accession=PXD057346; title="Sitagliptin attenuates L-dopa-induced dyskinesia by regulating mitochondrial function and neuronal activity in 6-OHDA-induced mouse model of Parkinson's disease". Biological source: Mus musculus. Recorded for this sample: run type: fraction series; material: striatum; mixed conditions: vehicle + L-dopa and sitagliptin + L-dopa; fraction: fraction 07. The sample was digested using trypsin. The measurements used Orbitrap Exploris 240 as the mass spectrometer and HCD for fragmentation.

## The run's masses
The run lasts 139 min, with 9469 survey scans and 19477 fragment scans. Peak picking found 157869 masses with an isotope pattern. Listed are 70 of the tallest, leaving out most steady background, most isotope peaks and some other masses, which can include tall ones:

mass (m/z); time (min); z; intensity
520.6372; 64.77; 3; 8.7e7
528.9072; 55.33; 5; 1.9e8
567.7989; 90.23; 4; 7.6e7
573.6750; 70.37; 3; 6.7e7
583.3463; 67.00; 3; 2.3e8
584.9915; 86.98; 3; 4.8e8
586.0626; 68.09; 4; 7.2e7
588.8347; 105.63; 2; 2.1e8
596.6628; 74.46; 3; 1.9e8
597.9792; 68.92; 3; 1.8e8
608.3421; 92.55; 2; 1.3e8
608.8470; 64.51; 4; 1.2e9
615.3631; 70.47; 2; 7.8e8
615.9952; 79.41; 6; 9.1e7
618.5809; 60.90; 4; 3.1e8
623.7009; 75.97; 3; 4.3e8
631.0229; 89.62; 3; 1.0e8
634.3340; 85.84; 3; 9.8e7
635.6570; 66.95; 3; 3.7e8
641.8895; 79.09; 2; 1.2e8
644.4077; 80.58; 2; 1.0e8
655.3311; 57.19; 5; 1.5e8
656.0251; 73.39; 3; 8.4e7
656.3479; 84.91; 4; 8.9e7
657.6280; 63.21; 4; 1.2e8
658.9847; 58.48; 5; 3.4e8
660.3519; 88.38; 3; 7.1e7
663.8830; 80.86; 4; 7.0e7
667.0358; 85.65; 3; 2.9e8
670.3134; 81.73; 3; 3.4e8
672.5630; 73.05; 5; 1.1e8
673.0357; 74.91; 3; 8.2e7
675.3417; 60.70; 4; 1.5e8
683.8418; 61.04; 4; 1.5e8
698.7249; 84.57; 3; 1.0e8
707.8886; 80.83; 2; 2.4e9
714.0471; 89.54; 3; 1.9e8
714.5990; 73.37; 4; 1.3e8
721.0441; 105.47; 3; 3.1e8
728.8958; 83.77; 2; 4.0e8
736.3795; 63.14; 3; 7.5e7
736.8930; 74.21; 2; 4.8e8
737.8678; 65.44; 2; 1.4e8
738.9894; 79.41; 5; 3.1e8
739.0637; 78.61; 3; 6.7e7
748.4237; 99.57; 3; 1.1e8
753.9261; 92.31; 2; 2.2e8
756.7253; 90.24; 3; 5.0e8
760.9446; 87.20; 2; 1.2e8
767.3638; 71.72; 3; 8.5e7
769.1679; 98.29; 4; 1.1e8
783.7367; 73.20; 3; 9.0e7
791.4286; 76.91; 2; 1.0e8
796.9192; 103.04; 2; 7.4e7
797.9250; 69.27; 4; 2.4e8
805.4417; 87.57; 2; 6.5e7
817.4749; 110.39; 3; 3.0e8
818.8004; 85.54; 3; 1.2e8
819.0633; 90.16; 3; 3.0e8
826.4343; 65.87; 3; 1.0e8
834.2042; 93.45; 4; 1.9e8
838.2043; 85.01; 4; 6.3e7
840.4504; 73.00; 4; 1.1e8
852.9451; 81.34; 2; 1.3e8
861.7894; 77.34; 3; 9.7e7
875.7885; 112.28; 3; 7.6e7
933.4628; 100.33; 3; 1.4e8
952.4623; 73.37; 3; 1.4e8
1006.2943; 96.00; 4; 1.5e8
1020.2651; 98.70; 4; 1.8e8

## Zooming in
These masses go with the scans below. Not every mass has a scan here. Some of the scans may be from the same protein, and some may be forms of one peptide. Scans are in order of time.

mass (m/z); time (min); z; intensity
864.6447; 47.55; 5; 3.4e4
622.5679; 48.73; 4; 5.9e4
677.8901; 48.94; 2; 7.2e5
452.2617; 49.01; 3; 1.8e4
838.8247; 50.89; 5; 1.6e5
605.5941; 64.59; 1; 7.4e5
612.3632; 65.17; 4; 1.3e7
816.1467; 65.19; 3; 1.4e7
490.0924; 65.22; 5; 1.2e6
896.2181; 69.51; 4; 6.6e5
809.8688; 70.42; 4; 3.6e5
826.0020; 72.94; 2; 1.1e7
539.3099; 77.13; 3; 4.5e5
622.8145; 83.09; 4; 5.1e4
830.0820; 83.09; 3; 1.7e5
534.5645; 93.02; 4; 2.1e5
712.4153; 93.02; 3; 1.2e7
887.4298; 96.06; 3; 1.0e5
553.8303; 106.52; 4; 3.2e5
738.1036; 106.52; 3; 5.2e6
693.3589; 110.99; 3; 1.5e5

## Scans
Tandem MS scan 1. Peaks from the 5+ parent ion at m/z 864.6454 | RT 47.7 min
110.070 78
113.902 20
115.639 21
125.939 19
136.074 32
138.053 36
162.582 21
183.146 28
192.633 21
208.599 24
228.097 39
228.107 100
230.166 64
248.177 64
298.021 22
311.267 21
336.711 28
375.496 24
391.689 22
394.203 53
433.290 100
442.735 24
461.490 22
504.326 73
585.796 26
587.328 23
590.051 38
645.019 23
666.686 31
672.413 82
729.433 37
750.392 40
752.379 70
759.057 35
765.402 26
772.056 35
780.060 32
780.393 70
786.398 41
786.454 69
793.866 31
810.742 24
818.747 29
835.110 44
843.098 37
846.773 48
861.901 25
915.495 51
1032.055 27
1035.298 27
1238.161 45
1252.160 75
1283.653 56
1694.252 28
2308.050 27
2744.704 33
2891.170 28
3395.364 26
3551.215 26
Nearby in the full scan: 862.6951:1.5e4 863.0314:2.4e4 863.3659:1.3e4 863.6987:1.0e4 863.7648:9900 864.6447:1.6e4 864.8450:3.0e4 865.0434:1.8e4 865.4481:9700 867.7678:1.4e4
ID: [+229.1629]-K[+229.1629]AGPAWM[+15.9949]VTRTEGHEETPLPPAQSQTQEGGPAAGK[+229.1629] at M+1
Reliability: possible, 50%
Annotated peaks: 433.290 (y2 +GK[+229.1629]), 504.326 (y3 +A), 672.413 (y5 +PA), 336.711 (y5(2+)), 729.433 (y6 +G), 786.454 (y7 +G), 915.495 (y8 +E), 752.379 (b16(3+)), 1283.653 (b19(2+) +TPL), 394.203 (internal-PPAQ), 110.070 (imm(H)), 230.166 (cleaved tag)

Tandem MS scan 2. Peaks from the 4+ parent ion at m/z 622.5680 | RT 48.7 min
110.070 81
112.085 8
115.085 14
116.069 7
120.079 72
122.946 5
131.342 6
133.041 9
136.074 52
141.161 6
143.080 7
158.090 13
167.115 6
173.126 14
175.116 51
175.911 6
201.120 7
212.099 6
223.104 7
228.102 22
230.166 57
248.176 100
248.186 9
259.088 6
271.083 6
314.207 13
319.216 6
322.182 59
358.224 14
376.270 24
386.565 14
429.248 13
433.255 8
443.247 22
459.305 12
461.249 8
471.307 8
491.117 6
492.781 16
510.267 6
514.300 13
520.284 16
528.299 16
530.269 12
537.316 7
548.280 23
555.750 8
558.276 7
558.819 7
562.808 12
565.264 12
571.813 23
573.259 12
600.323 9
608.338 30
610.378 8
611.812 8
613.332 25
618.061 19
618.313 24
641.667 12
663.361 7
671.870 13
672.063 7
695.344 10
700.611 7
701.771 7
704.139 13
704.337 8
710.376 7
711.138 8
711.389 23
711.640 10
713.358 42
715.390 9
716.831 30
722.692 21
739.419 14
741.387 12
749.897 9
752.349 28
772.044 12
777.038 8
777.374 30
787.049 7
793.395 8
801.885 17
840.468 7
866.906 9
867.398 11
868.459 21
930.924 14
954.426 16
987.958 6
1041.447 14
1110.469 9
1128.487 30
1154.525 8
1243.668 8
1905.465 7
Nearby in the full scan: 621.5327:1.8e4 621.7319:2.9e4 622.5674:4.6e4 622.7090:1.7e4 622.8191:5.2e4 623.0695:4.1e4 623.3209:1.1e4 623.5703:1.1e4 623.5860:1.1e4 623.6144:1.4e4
ID: [+229.1629]-QIREEVASTVSSSYRNEFR
Reliability: confident, 99%
Annotated peaks: 175.116 (y1 +R), 322.182 (y2 +F), 565.264 (y4 +NE), 573.259 (y9(2+)), 716.831 (y12(2+) +STV), 752.349 (y13(2+) +A), 801.885 (y14(2+) +V), 930.924 (y16(2+) +EE), 358.224 (b1 +[+229.1629]-Q), 471.307 (b2 +I), 314.207 (b3(2+) +R), 443.247 (b5(2+) +EE), 492.781 (b6(2+) +V), 528.299 (b7(2+) +A), 571.813 (b8(2+) +S), 1243.668 (b9 +T), 671.870 (b10(2+) +V), 715.390 (b11(2+) +S), 641.667 (b15(3+)), 722.692 (b17(3+) +NE), 158.090 (y1-NH3), 704.337 (y5-NH3), 867.398 (y6-NH3), 954.426 (y7-NH3), 1128.487 (y9-NH3), 610.378 (b3-NH3), 739.419 (b4-NH3), 868.459 (b5-NH3), 562.808 (b8-H2O(2+)), 613.332 (b9-H2O(2+)), 663.361 (b10-NH3(2+)), 749.897 (b12-H2O(2+)), 618.061 (precursor-H2O(4+)), 618.313 (precursor-NH3(4+)), 173.126 (internal-TV-CO), 201.120 (internal-TV), 259.088 (internal-EE), 112.085 (imm(R-NH3)), 120.079 (imm(F)), 136.074 (imm(Y)), 230.166 (cleaved tag)

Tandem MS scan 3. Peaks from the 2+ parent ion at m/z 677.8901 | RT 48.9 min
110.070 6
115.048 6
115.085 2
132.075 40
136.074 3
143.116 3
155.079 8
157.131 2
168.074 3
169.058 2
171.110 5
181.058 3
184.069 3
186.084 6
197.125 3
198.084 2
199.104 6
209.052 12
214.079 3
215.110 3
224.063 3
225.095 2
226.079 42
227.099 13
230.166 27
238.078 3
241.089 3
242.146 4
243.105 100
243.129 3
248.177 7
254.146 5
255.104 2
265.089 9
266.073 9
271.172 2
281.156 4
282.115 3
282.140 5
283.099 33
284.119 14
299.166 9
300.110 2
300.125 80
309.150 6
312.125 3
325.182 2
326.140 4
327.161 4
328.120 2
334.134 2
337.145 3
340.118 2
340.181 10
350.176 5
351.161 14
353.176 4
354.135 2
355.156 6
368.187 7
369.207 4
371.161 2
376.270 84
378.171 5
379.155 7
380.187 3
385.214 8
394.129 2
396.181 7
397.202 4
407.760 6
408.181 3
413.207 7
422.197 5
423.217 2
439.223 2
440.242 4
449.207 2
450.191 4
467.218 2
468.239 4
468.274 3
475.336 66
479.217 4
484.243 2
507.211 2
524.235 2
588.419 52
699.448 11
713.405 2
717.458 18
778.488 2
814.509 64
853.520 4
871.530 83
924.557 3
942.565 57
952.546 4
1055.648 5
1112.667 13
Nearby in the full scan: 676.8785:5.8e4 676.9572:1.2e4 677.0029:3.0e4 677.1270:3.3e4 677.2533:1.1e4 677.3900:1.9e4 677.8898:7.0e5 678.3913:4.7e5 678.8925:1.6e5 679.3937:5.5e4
ID: NQGLAGPELVK[+229.1629]
Reliability: confident, 99%
Annotated peaks: 376.270 (y1 +K[+229.1629]), 475.336 (y2 +V), 588.419 (y3 +L), 717.458 (y4 +E), 814.509 (y5 +P), 407.760 (y5(2+)), 871.530 (y6 +G), 942.565 (y7 +A), 1055.648 (y8 +L), 1112.667 (y9 +G), 243.105 (b2 +NQ), 300.125 (b3 +G), 413.207 (b4 +L), 484.243 (b5 +A), 699.448 (y4-H2O), 853.520 (y6-H2O), 924.557 (y7-H2O), 225.095 (b2-H2O), 226.079 (b2-NH3), 282.115 (b3-H2O), 283.099 (b3-NH3), 396.181 (b4-NH3), 467.218 (b5-NH3), 524.235 (b6-NH3), 215.110 (a2), 385.214 (a4), 143.116 (internal-GL-CO), 155.079 (internal-GP), 171.110 (internal-GL), 186.084 (internal-QG), 199.104 (internal-PE-CO), 227.099 (internal-PE), 242.146 (internal-GLA), 243.129 (internal-EL), 284.119 (internal-GPE), 299.166 (internal-QGL), 340.181 (internal-PEL), 355.156 (internal-AGPE), 397.202 (internal-GPEL), 230.166 (cleaved tag)

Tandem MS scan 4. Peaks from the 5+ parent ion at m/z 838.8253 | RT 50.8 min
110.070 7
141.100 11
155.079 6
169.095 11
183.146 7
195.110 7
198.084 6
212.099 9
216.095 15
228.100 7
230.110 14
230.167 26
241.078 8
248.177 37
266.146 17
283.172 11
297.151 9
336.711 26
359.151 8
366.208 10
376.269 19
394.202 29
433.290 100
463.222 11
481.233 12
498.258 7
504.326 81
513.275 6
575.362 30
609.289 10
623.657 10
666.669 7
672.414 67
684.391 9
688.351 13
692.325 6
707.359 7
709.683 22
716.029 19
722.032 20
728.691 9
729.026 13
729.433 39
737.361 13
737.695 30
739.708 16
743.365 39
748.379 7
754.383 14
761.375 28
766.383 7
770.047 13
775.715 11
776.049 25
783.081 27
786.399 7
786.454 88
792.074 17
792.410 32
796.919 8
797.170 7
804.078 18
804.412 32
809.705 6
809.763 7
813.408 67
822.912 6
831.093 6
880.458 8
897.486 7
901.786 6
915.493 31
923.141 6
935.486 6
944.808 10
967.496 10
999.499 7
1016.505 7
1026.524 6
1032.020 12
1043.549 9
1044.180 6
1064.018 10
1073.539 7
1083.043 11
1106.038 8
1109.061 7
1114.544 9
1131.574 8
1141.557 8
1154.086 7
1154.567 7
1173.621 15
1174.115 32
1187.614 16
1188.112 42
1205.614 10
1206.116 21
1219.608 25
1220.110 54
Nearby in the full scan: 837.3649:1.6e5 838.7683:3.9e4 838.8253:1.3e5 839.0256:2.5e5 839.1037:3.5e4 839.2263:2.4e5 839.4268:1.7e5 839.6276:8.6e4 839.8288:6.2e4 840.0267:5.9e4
ID: [+229.1629]-AGPAWMVTRSEGHEEK[+229.1629]PLPPAQSQTQEGGPAAGK[+229.1629] at M+3
Reliability: unlikely, 35%
Competing matches: [+229.1629]-AGPAWMVTRSEGHEEK[+229.1629]PLPPAQ[+0.9840]SQTQEGGPAAGK[+229.1629] at M+2 (unlikely, 20%); [+229.1629]-AGPAWMVTRSEGHEEK[+229.1629]PLPPAQSQ[+0.9840]TQEGGPAAGK[+229.1629] at M+2 (unlikely, 20%); [+229.1629]-AGPAWMVTRSEGHEEK[+229.1629]PLPPAQSQTQ[+0.9840]EGGPAAGK[+229.1629] at M+2 (unlikely, 10%)
Annotated peaks (best match): 376.269 (y1 +K[+229.1629]), 433.290 (y2 +G), 504.326 (y3 +A), 575.362 (y4 +A), 672.414 (y5 +P), 336.711 (y5(2+)), 729.433 (y6 +G), 786.454 (y7 +G), 915.493 (y8 +E), 897.486 (y8-H2O), 1026.524 (y9-NH3), 513.275 (y9-H2O(2+)), 212.099 (internal-GGP), 266.146 (internal-PPA), 297.151 (internal-PAQ), 359.151 (internal-TQE), 394.202 (internal-PPAQ), 481.233 (internal-PPAQS), 609.289 (internal-PPAQSQ), 110.070 (imm(H)), 230.167 (cleaved tag)

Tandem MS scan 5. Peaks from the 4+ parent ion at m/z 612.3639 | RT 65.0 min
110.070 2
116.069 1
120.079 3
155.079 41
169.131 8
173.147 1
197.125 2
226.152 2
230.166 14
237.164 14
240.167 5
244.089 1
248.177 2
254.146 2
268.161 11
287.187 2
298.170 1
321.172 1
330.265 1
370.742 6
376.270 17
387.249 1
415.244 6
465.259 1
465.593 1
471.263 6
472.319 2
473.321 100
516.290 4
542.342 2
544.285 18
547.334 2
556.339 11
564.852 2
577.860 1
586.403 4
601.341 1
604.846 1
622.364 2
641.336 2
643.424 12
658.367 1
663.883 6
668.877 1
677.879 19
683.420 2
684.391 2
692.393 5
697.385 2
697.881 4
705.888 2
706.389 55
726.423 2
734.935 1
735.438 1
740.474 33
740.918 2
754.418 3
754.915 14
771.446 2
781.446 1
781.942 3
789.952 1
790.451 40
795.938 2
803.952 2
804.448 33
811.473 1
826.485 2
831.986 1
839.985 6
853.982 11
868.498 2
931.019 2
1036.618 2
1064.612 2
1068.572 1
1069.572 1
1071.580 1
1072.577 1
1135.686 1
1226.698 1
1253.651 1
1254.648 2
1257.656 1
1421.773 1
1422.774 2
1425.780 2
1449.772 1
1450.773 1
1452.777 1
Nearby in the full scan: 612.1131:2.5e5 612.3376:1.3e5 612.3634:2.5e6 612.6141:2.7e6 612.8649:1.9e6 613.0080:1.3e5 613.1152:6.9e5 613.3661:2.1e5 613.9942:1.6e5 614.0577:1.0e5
ID: [+229.1629]-GQEPLK[+229.1629]DQGPVVPGLPK[+229.1629]
Reliability: confident, 99%
Annotated peaks: 376.270 (y1 +K[+229.1629]), 473.321 (y2 +P), 237.164 (y2(2+)), 586.403 (y3 +L), 643.424 (y4 +G), 740.474 (y5 +P), 370.742 (y5(2+)), 287.187 (b1 +[+229.1629]-G), 415.244 (b2 +Q), 544.285 (b3 +E), 641.336 (b4 +P), 754.418 (b5 +L), 556.339 (b6(2+) +K[+229.1629]), 1226.698 (b7 +D), 677.879 (b8(2+) +Q), 706.389 (b9(2+) +G), 754.915 (b10(2+) +P), 804.448 (b11(2+) +V), 853.982 (b12(2+) +V), 931.019 (b14(2+) +PG), 547.334 (b6-H2O(2+)), 604.846 (b7-H2O(2+)), 668.877 (b8-H2O(2+)), 697.385 (b9-H2O(2+)), 697.881 (b9-NH3(2+)), 795.938 (b11-NH3(2+)), 387.249 (a2), 516.290 (a3), 726.423 (a5), 155.079 (internal-GP), 169.131 (internal-PV-CO), 197.125 (internal-PV), 244.089 (internal-DQ), 254.146 (internal-GPV), 268.161 (internal-PGL), 601.341 (internal-K[+229.1629]DQ), 658.367 (internal-K[+229.1629]DQG), 683.420 (internal-PLK[+229.1629]D), 811.473 (internal-PLK[+229.1629]DQ), 868.498 (internal-PLK[+229.1629]DQG), 230.166 (cleaved tag)

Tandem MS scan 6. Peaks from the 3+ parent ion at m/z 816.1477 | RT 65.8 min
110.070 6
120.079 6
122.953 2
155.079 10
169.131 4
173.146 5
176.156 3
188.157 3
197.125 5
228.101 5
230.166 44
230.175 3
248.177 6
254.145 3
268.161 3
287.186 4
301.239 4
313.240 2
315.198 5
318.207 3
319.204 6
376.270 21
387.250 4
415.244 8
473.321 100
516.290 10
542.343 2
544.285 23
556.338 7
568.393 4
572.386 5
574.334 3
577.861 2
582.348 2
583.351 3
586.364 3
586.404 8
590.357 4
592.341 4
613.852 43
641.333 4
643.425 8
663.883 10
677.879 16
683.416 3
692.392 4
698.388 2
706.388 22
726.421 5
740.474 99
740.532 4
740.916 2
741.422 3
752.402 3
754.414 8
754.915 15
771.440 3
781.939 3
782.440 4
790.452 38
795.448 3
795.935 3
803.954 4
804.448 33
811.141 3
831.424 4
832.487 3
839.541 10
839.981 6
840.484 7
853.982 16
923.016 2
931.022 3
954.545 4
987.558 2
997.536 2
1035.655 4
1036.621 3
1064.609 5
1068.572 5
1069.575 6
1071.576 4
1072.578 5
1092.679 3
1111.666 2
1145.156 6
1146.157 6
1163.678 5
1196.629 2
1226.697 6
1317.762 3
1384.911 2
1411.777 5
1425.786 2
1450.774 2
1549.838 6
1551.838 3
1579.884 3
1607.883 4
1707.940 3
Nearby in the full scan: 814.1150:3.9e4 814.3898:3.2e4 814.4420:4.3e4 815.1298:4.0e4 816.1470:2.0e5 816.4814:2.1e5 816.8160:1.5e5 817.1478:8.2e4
The same neutral mass as scan 5, at another charge. The peaks in common include scan 5's b11(2+), b12(2+), b14(2+), y1, y2, y3, y4 and y5.
ID: [+229.1629]-GQEPLK[+229.1629]DQGPVVPGLPK[+229.1629]
Reliability: confident, 99%
Annotated peaks: 376.270 (y1 +K[+229.1629]), 473.321 (y2 +P), 586.404 (y3 +L), 643.425 (y4 +G), 740.474 (y5 +P), 839.541 (y6 +V), 1035.655 (y8 +PV), 1092.679 (y9 +G), 287.186 (b1 +[+229.1629]-G), 415.244 (b2 +Q), 544.285 (b3 +E), 641.333 (b4 +P), 754.414 (b5 +L), 1111.666 (b6 +K[+229.1629]), 556.338 (b6(2+)), 1226.697 (b7 +D), 613.852 (b7(2+)), 677.879 (b8(2+) +Q), 1411.777 (b9 +G), 706.388 (b9(2+)), 754.915 (b10(2+) +P), 1607.883 (b11 +V), 804.448 (b11(2+)), 853.982 (b12(2+) +V), 931.022 (b14(2+) +PG), 987.558 (b15(2+) +L), 568.393 (y3-H2O), 1317.762 (y11-H2O), 795.448 (b11-H2O(2+)), 795.935 (b11-NH3(2+)), 387.250 (a2), 516.290 (a3), 726.421 (a5), 155.079 (internal-GP), 169.131 (internal-PV-CO), 197.125 (internal-PV), 254.145 (internal-GPV), 268.161 (internal-PGL), 586.364 (internal-LK[+229.1629]D), 683.416 (internal-PLK[+229.1629]D), 230.166 (cleaved tag)

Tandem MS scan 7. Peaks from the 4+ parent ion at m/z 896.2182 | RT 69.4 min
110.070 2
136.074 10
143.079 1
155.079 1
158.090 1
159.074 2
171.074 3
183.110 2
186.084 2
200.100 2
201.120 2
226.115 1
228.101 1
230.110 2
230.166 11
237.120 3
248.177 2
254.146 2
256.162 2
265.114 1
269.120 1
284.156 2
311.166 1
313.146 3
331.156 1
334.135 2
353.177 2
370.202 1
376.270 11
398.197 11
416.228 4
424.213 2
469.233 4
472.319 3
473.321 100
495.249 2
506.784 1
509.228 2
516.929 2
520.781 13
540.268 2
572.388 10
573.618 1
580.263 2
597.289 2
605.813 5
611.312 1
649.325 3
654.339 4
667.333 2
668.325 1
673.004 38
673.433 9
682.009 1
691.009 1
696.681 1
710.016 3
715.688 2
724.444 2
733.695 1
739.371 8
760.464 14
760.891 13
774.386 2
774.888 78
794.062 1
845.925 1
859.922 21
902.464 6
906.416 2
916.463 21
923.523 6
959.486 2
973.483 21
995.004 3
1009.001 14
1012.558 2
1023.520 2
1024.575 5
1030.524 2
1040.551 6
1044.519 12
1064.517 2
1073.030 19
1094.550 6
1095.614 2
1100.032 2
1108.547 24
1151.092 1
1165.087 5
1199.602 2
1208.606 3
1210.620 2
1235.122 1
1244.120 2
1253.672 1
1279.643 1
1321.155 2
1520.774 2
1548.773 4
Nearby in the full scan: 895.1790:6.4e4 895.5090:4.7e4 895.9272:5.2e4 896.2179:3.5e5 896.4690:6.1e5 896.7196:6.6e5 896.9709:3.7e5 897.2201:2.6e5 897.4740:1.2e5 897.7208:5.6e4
ID: [+229.1629]-GEP[+15.9949]GRQGLP[+15.9949]GPP[+15.9949]GAP[+15.9949]GLNAAGAISAATYSTVPK[+229.1629]
Reliability: likely, 65%
Annotated peaks: 376.270 (y1 +K[+229.1629]), 473.321 (y2 +P), 572.388 (y3 +V), 673.433 (y4 +T), 760.464 (y5 +S), 923.523 (y6 +Y), 1024.575 (y7 +T), 1095.614 (y8 +A), 1253.672 (y10 +SA), 416.228 (b2 +[+229.1629]-GE), 1040.551 (b8), 520.781 (b8(2+)), 1210.620 (b10 +P[+15.9949]G), 605.813 (b10(2+)), 654.339 (b11(2+) +P), 739.371 (b13(2+) +P[+15.9949]G), 1548.773 (b14 +A), 774.888 (b14(2+)), 859.922 (b16(2+) +P[+15.9949]G), 916.463 (b17(2+) +L), 973.483 (b18(2+) +N), 1009.001 (b19(2+) +A), 1044.519 (b20(2+) +A), 1073.030 (b21(2+) +G), 1108.547 (b22(2+) +A), 1165.087 (b23(2+) +I), 1208.606 (b24(2+) +S), 1244.120 (b25(2+) +A), 1279.643 (b26(2+) +A), 1023.520 (b8-NH3), 1064.517 (b21-NH3(2+)), 1100.032 (b22-NH3(2+)), 1199.602 (b24-H2O(2+)), 1235.122 (b25-H2O(2+)), 1321.155 (b27-H2O(2+)), 1012.558 (a8), 1520.774 (a14), 143.079 (internal-AA), 155.079 (internal-GP), 158.090 (internal-QG-CO), 159.074 (internal-SA), 171.074 (internal-P[+15.9949]G), 183.110 (internal-IS-H2O), 186.084 (internal-QG), 200.100 (internal-AAG), 201.120 (internal-IS), 230.110 (internal-SAA), 237.120 (internal-TY-CO), 265.114 (internal-TY), 284.156 (internal-GLP[+15.9949]), 331.156 (internal-SAAT), 370.202 (internal-LNAA), 398.197 (internal-P[+15.9949]GLN), 469.233 (internal-P[+15.9949]GLNA), 509.228 (internal-P[+15.9949]GPP[+15.9949]GA), 540.268 (internal-P[+15.9949]GLNAA), 136.074 (imm(Y)), 230.166 (cleaved tag)

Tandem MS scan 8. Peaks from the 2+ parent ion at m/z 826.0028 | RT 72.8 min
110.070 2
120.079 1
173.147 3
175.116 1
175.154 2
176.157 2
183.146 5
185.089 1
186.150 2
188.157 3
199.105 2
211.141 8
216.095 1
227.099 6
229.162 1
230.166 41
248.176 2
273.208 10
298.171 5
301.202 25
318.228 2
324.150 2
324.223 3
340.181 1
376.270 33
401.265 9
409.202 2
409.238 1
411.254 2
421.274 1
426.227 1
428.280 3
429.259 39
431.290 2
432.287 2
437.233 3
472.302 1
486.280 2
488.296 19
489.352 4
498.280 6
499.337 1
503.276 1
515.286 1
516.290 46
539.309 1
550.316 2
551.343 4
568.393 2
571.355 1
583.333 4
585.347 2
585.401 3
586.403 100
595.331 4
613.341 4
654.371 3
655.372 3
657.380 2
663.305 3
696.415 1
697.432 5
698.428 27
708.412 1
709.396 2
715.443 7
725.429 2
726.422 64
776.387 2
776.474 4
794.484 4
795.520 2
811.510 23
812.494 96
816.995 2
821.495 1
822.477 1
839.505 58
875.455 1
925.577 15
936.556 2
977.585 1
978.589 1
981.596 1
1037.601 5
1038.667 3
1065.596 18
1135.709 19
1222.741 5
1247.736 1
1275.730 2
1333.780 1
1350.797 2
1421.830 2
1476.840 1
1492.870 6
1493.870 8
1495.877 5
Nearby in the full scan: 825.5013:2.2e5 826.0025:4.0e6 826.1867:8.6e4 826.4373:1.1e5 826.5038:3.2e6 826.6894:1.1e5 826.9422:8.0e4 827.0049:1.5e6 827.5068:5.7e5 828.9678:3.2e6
ID: [+229.1629]-AQSPLLPEPLK[+229.1629]
Reliability: confident, 99%
Annotated peaks: 376.270 (y1 +K[+229.1629]), 489.352 (y2 +L), 586.403 (y3 +P), 715.443 (y4 +E), 812.494 (y5 +P), 925.577 (y6 +L), 1038.667 (y7 +L), 1135.709 (y8 +P), 1222.741 (y9 +S), 1350.797 (y10 +Q), 301.202 (b1 +[+229.1629]-A), 429.259 (b2 +Q), 516.290 (b3 +S), 613.341 (b4 +P), 726.422 (b5 +L), 839.505 (b6 +L), 936.556 (b7 +P), 1065.596 (b8 +E), 1275.730 (b10 +PL), 568.393 (y3-H2O), 697.432 (y4-H2O), 794.484 (y5-H2O), 1333.780 (y10-NH3), 498.280 (b3-H2O), 595.331 (b4-H2O), 708.412 (b5-H2O), 709.396 (b5-NH3), 821.495 (b6-H2O), 822.477 (b6-NH3), 273.208 (a1), 401.265 (a2), 488.296 (a3), 585.347 (a4), 698.428 (a5), 811.510 (a6), 1037.601 (a8), 1247.736 (a10), 816.995 (precursor-H2O(2+)), 183.146 (internal-PL-CO), 185.089 (internal-SP), 199.105 (internal-PE-CO), 211.141 (internal-PL), 216.095 (internal-QS), 227.099 (internal-PE), 298.171 (internal-SPL), 324.150 (internal-PEP), 324.223 (internal-PLL), 340.181 (internal-LPE), 411.254 (internal-SPLL), 421.274 (internal-PLLP), 426.227 (internal-QSPL), 437.233 (internal-LPEP), 550.316 (internal-PLLPE), 230.166 (cleaved tag)

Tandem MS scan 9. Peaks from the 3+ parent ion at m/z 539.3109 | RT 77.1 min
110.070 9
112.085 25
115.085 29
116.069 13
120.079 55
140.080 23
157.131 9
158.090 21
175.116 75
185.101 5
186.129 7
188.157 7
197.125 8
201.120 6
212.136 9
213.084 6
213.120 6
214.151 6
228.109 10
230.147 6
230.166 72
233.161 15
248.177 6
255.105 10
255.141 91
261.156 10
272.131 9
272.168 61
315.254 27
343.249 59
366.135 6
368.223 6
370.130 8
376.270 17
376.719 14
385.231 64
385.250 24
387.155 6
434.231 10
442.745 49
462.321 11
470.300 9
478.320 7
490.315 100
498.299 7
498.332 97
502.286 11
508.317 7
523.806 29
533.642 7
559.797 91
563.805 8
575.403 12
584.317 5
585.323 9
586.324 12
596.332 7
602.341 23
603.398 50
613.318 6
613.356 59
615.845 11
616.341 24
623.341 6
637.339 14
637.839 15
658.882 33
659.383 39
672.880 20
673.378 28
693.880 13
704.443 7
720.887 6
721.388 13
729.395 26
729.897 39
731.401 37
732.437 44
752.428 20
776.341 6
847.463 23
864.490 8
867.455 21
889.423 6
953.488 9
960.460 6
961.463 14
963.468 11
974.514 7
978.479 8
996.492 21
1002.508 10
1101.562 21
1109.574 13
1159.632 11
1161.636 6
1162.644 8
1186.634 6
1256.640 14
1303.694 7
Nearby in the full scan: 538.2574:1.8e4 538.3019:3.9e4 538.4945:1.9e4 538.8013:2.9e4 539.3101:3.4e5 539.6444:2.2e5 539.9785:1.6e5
ID: [+229.1629]-LFLEDRDLLPR
Reliability: confident, 99%
Annotated peaks: 175.116 (y1 +R), 272.168 (y2 +P), 385.250 (y3 +L), 498.332 (y4 +L), 613.356 (y5 +D), 385.231 (y6(2+) +R), 442.745 (y7(2+) +D), 563.805 (y9(2+) +LE), 637.339 (y10(2+) +F), 343.249 (b1 +[+229.1629]-L), 490.315 (b2 +F), 603.398 (b3 +L), 732.437 (b4 +E), 847.463 (b5 +D), 502.286 (b6(2+) +R), 559.797 (b7(2+) +D), 616.341 (b8(2+) +L), 672.880 (b9(2+) +L), 158.090 (y1-NH3), 255.141 (y2-NH3), 368.223 (y3-NH3), 596.332 (y5-NH3), 752.428 (y6-NH3), 376.719 (y6-NH3(2+)), 867.455 (y7-NH3), 434.231 (y7-NH3(2+)), 996.492 (y8-NH3), 1109.574 (y9-NH3), 1256.640 (y10-NH3), 1101.562 (b7-NH3), 315.254 (a1), 462.321 (a2), 575.403 (a3), 704.443 (a4), 233.161 (internal-FL-CO), 261.156 (internal-FL), 272.131 (internal-DR), 387.155 (internal-DRD), 498.299 (internal-RDLL), 112.085 (imm(R-NH3)), 120.079 (imm(F)), 230.166 (cleaved tag), 637.839 (y10(2+) isotope), 673.378 (b9(2+) isotope)

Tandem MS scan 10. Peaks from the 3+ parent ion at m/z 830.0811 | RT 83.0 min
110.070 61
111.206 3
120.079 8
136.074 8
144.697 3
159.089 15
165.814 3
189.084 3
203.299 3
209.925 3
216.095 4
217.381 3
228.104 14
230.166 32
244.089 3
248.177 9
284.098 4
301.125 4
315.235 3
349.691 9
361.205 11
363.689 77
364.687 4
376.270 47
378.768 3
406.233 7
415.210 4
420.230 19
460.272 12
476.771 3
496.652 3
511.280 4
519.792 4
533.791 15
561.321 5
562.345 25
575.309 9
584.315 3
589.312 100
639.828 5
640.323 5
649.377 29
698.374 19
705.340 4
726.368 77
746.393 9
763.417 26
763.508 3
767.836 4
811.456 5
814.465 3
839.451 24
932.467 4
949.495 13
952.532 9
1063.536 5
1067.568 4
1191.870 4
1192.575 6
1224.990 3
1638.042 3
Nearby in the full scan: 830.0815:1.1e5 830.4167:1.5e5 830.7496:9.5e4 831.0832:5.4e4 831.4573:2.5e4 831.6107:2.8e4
ID: [+229.1629]-MVEHILNTEENWNSWK[+229.1629]
Reliability: confident, 99%
Annotated peaks: 376.270 (y1 +K[+229.1629]), 562.345 (y2 +W), 649.377 (y3 +S), 763.417 (y4 +N), 949.495 (y5 +W), 1063.536 (y6 +N), 1192.575 (y7 +E), 361.205 (b1 +[+229.1629]-M), 460.272 (b2 +V), 589.312 (b3 +E), 726.368 (b4 +H), 363.689 (b4(2+)), 839.451 (b5 +I), 420.230 (b5(2+)), 952.532 (b6 +L), 476.771 (b6(2+)), 533.791 (b7(2+) +N), 584.315 (b8(2+) +T), 746.393 (y4-NH3), 932.467 (y5-NH3), 575.309 (b8-H2O(2+)), 639.828 (b9-H2O(2+)), 640.323 (b9-NH3(2+)), 561.321 (a3), 698.374 (a4), 811.456 (a5), 216.095 (internal-NT), 244.089 (internal-EN), 301.125 (internal-NW), 110.070 (imm(H)), 159.089 (imm(W)), 230.166 (cleaved tag)

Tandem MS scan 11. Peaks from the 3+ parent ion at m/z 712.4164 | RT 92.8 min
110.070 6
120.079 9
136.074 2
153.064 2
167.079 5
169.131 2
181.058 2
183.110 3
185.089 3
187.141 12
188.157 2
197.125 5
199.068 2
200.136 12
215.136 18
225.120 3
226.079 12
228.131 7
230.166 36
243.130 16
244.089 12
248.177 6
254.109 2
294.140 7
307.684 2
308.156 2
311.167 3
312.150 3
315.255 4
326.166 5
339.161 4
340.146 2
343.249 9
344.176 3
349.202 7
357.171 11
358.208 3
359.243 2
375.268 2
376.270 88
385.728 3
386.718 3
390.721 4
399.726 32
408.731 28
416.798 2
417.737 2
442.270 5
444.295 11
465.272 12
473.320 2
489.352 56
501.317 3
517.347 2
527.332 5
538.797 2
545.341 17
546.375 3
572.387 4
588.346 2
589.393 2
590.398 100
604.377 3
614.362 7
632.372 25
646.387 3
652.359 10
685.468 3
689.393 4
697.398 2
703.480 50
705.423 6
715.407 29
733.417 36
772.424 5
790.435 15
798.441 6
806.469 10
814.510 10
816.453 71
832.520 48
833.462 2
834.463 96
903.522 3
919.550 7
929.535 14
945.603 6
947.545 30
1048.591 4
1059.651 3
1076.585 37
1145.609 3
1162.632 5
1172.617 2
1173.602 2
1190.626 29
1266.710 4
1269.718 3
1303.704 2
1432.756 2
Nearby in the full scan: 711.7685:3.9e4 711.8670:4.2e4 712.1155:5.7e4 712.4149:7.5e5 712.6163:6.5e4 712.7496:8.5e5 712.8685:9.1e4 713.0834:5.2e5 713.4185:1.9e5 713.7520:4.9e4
ID: [+229.1629]-LTTSTTIENIEITIK[+229.1629]
Reliability: confident, 99%
Annotated peaks: 376.270 (y1 +K[+229.1629]), 489.352 (y2 +I), 590.398 (y3 +T), 703.480 (y4 +I), 832.520 (y5 +E), 945.603 (y6 +I), 1059.651 (y7 +N), 343.249 (b1 +[+229.1629]-L), 444.295 (b2 +T), 545.341 (b3 +T), 632.372 (b4 +S), 733.417 (b5 +T), 834.463 (b6 +T), 947.545 (b7 +I), 1076.585 (b8 +E), 1190.626 (b9 +N), 1303.704 (b10 +I), 1432.756 (b11 +E), 359.243 (y1-NH3), 572.387 (y3-H2O), 685.468 (y4-H2O), 814.510 (y5-H2O), 527.332 (b3-H2O), 614.362 (b4-H2O), 715.407 (b5-H2O), 816.453 (b6-H2O), 929.535 (b7-H2O), 1172.617 (b9-H2O), 1173.602 (b9-NH3), 315.255 (a1), 517.347 (a3), 604.377 (a4), 705.423 (a5), 806.469 (a6), 919.550 (a7), 1048.591 (a8), 1162.632 (a9), 187.141 (internal-TI-CO), 197.125 (internal-TI-H2O), 200.136 (internal-NI-CO), 215.136 (internal-TI), 225.120 (internal-IE-H2O), 226.079 (internal-EN-H2O), 228.131 (internal-NI), 243.130 (internal-IE), 244.089 (internal-EN), 326.166 (internal-TIE-H2O), 339.161 (internal-IEN-H2O), 344.176 (internal-TIE), 357.171 (internal-IEN), 230.166 (cleaved tag)

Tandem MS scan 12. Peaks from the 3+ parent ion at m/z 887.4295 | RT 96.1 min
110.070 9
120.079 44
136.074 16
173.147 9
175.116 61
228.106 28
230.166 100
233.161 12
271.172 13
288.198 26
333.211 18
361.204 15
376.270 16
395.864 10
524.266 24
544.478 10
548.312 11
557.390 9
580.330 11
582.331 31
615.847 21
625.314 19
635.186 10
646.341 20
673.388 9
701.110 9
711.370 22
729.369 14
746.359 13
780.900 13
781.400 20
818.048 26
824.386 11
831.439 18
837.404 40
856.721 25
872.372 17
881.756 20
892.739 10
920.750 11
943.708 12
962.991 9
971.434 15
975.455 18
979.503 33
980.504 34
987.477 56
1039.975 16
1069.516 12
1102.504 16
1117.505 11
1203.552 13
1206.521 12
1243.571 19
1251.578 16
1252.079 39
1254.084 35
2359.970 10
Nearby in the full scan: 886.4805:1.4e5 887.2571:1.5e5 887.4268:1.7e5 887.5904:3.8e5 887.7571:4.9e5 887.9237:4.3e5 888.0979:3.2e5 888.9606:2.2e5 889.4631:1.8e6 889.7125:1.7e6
ID: [+229.1629]-MYTSC[+57.0215]VEK[+229.1629]TDFEEFFLR
Reliability: confident, 99%
Annotated peaks: 175.116 (y1 +R), 288.198 (y2 +L), 582.331 (y4 +FF), 711.370 (y5 +E), 987.477 (y7 +FE), 1102.504 (y8 +D), 1203.552 (y9 +T), 780.900 (y10(2+) +K[+229.1629]), 361.204 (b1 +[+229.1629]-M), 524.266 (b2 +Y), 625.314 (b3 +T), 872.372 (b5 +SC[+57.0215]), 971.434 (b6 +V), 729.369 (b8(2+) +EK[+229.1629]), 837.404 (b10(2+) +TD), 975.455 (b12(2+) +FE), 1039.975 (b13(2+) +E), 1243.571 (b16(2+) +FFL), 271.172 (y2-NH3), 333.211 (a1), 881.756 (precursor-NH3(3+)), 120.079 (imm(F)), 136.074 (imm(Y)), 230.166 (cleaved tag), 781.400 (y10(2+) isotope)

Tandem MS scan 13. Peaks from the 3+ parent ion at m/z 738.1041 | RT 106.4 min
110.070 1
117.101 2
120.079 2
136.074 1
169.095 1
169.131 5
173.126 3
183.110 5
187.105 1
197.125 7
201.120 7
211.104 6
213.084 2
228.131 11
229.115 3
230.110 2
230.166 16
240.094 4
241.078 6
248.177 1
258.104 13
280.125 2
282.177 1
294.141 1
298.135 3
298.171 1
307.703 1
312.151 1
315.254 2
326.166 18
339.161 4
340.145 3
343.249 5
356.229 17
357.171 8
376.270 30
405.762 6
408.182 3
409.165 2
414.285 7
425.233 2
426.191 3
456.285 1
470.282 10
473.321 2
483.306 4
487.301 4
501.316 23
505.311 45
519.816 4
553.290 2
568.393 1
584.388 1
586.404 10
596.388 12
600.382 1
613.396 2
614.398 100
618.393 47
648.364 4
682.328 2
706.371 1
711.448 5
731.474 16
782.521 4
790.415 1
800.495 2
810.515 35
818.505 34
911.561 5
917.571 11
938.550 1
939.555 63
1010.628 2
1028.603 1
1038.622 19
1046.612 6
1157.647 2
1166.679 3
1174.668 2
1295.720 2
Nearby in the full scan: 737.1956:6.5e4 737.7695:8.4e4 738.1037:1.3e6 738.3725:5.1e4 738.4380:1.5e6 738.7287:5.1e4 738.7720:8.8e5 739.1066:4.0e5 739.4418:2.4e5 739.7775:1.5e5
ID: [+229.1629]-IASLPVEVQEVSLLEK[+229.1629]
Reliability: confident, 99%
Annotated peaks: 376.270 (y1 +K[+229.1629]), 505.311 (y2 +E), 618.393 (y3 +L), 731.474 (y4 +L), 818.505 (y5 +S), 917.571 (y6 +V), 1046.612 (y7 +E), 1174.668 (y8 +Q), 343.249 (b1 +[+229.1629]-I), 414.285 (b2 +A), 501.316 (b3 +S), 614.398 (b4 +L), 711.448 (b5 +P), 810.515 (b6 +V), 939.555 (b7 +E), 1038.622 (b8 +V), 1166.679 (b9 +Q), 1295.720 (b10 +E), 487.301 (y2-H2O), 600.382 (y3-H2O), 800.495 (y5-H2O), 1028.603 (y7-H2O), 1157.647 (y8-NH3), 483.306 (b3-H2O), 596.388 (b4-H2O), 315.254 (a1), 473.321 (a3), 586.404 (a4), 782.521 (a6), 911.561 (a7), 1010.628 (a8), 169.095 (internal-VS-H2O), 169.131 (internal-PV-CO), 173.126 (internal-SL-CO), 183.110 (internal-SL-H2O), 187.105 (internal-VS), 197.125 (internal-PV), 201.120 (internal-SL), 211.104 (internal-VE-H2O), 228.131 (internal-VQ), 229.115 (internal-VE), 230.110 (internal-QE-CO), 240.094 (internal-QE-H2O), 258.104 (internal-QE), 298.171 (internal-SLP), 326.166 (internal-PVE), 339.161 (internal-EVQ-H2O), 357.171 (internal-EVQ), 425.233 (internal-PVEV), 553.290 (internal-PVEVQ), 682.328 (internal-PVEVQE), 230.166 (cleaved tag)

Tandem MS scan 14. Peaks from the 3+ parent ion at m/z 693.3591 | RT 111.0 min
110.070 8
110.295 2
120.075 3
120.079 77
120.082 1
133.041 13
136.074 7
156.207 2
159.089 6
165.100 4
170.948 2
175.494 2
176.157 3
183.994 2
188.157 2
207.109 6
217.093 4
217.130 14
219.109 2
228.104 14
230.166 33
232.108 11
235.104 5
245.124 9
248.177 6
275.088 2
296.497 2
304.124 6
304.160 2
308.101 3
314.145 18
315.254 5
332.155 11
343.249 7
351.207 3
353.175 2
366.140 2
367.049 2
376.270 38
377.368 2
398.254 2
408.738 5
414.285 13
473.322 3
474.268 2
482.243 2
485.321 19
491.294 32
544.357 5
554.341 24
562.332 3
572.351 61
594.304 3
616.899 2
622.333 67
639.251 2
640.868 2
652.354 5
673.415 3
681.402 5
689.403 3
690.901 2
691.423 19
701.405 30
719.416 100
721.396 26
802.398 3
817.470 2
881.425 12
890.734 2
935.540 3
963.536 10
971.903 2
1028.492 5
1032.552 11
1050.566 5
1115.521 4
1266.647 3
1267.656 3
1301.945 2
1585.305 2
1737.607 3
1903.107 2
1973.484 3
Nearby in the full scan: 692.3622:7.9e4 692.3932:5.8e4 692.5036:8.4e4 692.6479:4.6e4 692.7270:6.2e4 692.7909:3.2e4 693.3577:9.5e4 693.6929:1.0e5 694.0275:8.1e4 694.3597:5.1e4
ID: [+229.1629]-IAASFPFSFC[+57.0215]VMDK[+229.1629]
Reliability: confident, 99%
Annotated peaks: 376.270 (y1 +K[+229.1629]), 491.294 (y2 +D), 622.333 (y3 +M), 721.396 (y4 +V), 881.425 (y5 +C[+57.0215]), 1028.492 (y6 +F), 1115.521 (y7 +S), 343.249 (b1 +[+229.1629]-I), 414.285 (b2 +A), 485.321 (b3 +A), 572.351 (b4 +S), 719.416 (b5 +F), 963.536 (b7 +PF), 1050.566 (b8 +S), 474.268 (y2-NH3), 554.341 (b4-H2O), 701.405 (b5-H2O), 1032.552 (b8-H2O), 315.254 (a1), 544.357 (a4), 691.423 (a5), 935.540 (a7), 207.109 (internal-SF-CO), 217.093 (internal-SF-H2O), 217.130 (internal-FP-CO), 235.104 (internal-SF), 245.124 (internal-FP), 308.101 (internal-FC[+57.0215]), 314.145 (internal-SFP-H2O), 332.155 (internal-SFP), 639.251 (internal-PFSFC[+57.0215]), 120.079 (imm(F)), 133.041 (imm(C(cam))), 230.166 (cleaved tag)

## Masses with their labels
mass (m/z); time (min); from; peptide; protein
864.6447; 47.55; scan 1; [+229.1629]-K[+229.1629]AGPAWM[+15.9949]VTRTEGHEETPLPPAQSQTQEGGPAAGK[+229.1629] at M+1 (uncertain); Map6, if the peptide is right
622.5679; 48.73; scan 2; [+229.1629]-QIREEVASTVSSSYRNEFR; Map6
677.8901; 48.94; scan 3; NQGLAGPELVK[+229.1629]; Map6
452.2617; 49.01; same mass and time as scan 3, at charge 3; NQGLAGPELVK[+229.1629]; Map6
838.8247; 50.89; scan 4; [+229.1629]-AGPAWMVTRSEGHEEK[+229.1629]PLPPAQSQTQEGGPAAGK[+229.1629] at M+3 (uncertain); Map6
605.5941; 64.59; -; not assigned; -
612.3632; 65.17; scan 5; [+229.1629]-GQEPLK[+229.1629]DQGPVVPGLPK[+229.1629]; Map6
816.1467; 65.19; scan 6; [+229.1629]-GQEPLK[+229.1629]DQGPVVPGLPK[+229.1629]; Map6
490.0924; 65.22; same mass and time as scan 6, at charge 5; [+229.1629]-GQEPLK[+229.1629]DQGPVVPGLPK[+229.1629]; Map6
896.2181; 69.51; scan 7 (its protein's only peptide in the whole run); [+229.1629]-GEP[+15.9949]GRQGLP[+15.9949]GPP[+15.9949]GAP[+15.9949]GLNAAGAISAATYSTVPK[+229.1629] (uncertain); C1ql3, if the peptide is right (rests on one peptide)
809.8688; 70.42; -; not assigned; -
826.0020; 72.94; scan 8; [+229.1629]-AQSPLLPEPLK[+229.1629]; Map6
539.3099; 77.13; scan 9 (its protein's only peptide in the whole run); [+229.1629]-LFLEDRDLLPR; Sigirr (rests on one peptide)
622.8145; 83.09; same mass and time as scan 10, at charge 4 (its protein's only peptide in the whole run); [+229.1629]-MVEHILNTEENWNSWK[+229.1629]; Thoc1 (rests on one peptide)
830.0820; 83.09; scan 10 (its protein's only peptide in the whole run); [+229.1629]-MVEHILNTEENWNSWK[+229.1629]; Thoc1 (rests on one peptide)
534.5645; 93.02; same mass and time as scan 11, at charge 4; [+229.1629]-LTTSTTIENIEITIK[+229.1629]; Add3
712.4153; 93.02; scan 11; [+229.1629]-LTTSTTIENIEITIK[+229.1629]; Add3
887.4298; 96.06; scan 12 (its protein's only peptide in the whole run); [+229.1629]-MYTSC[+57.0215]VEK[+229.1629]TDFEEFFLR; Uqcc1 (rests on one peptide)
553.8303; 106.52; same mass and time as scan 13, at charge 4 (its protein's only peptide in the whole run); [+229.1629]-IASLPVEVQEVSLLEK[+229.1629]; Rprd1a (rests on one peptide)
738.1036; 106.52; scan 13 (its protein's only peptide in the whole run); [+229.1629]-IASLPVEVQEVSLLEK[+229.1629]; Rprd1a (rests on one peptide)
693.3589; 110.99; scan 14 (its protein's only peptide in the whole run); [+229.1629]-IAASFPFSFC[+57.0215]VMDK[+229.1629]; Rasgrp1 (rests on one peptide)

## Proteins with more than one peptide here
- Scans 2, 3, 4, 5, 6 and 8: 5 peptides of Microtubule-associated protein 6 (Map6, Q7TSJ2). These scans cover residues 285-318, 417-435, 602-618, 685-695 and 762-772 of its 906 residues. Scan 1 may belong here too.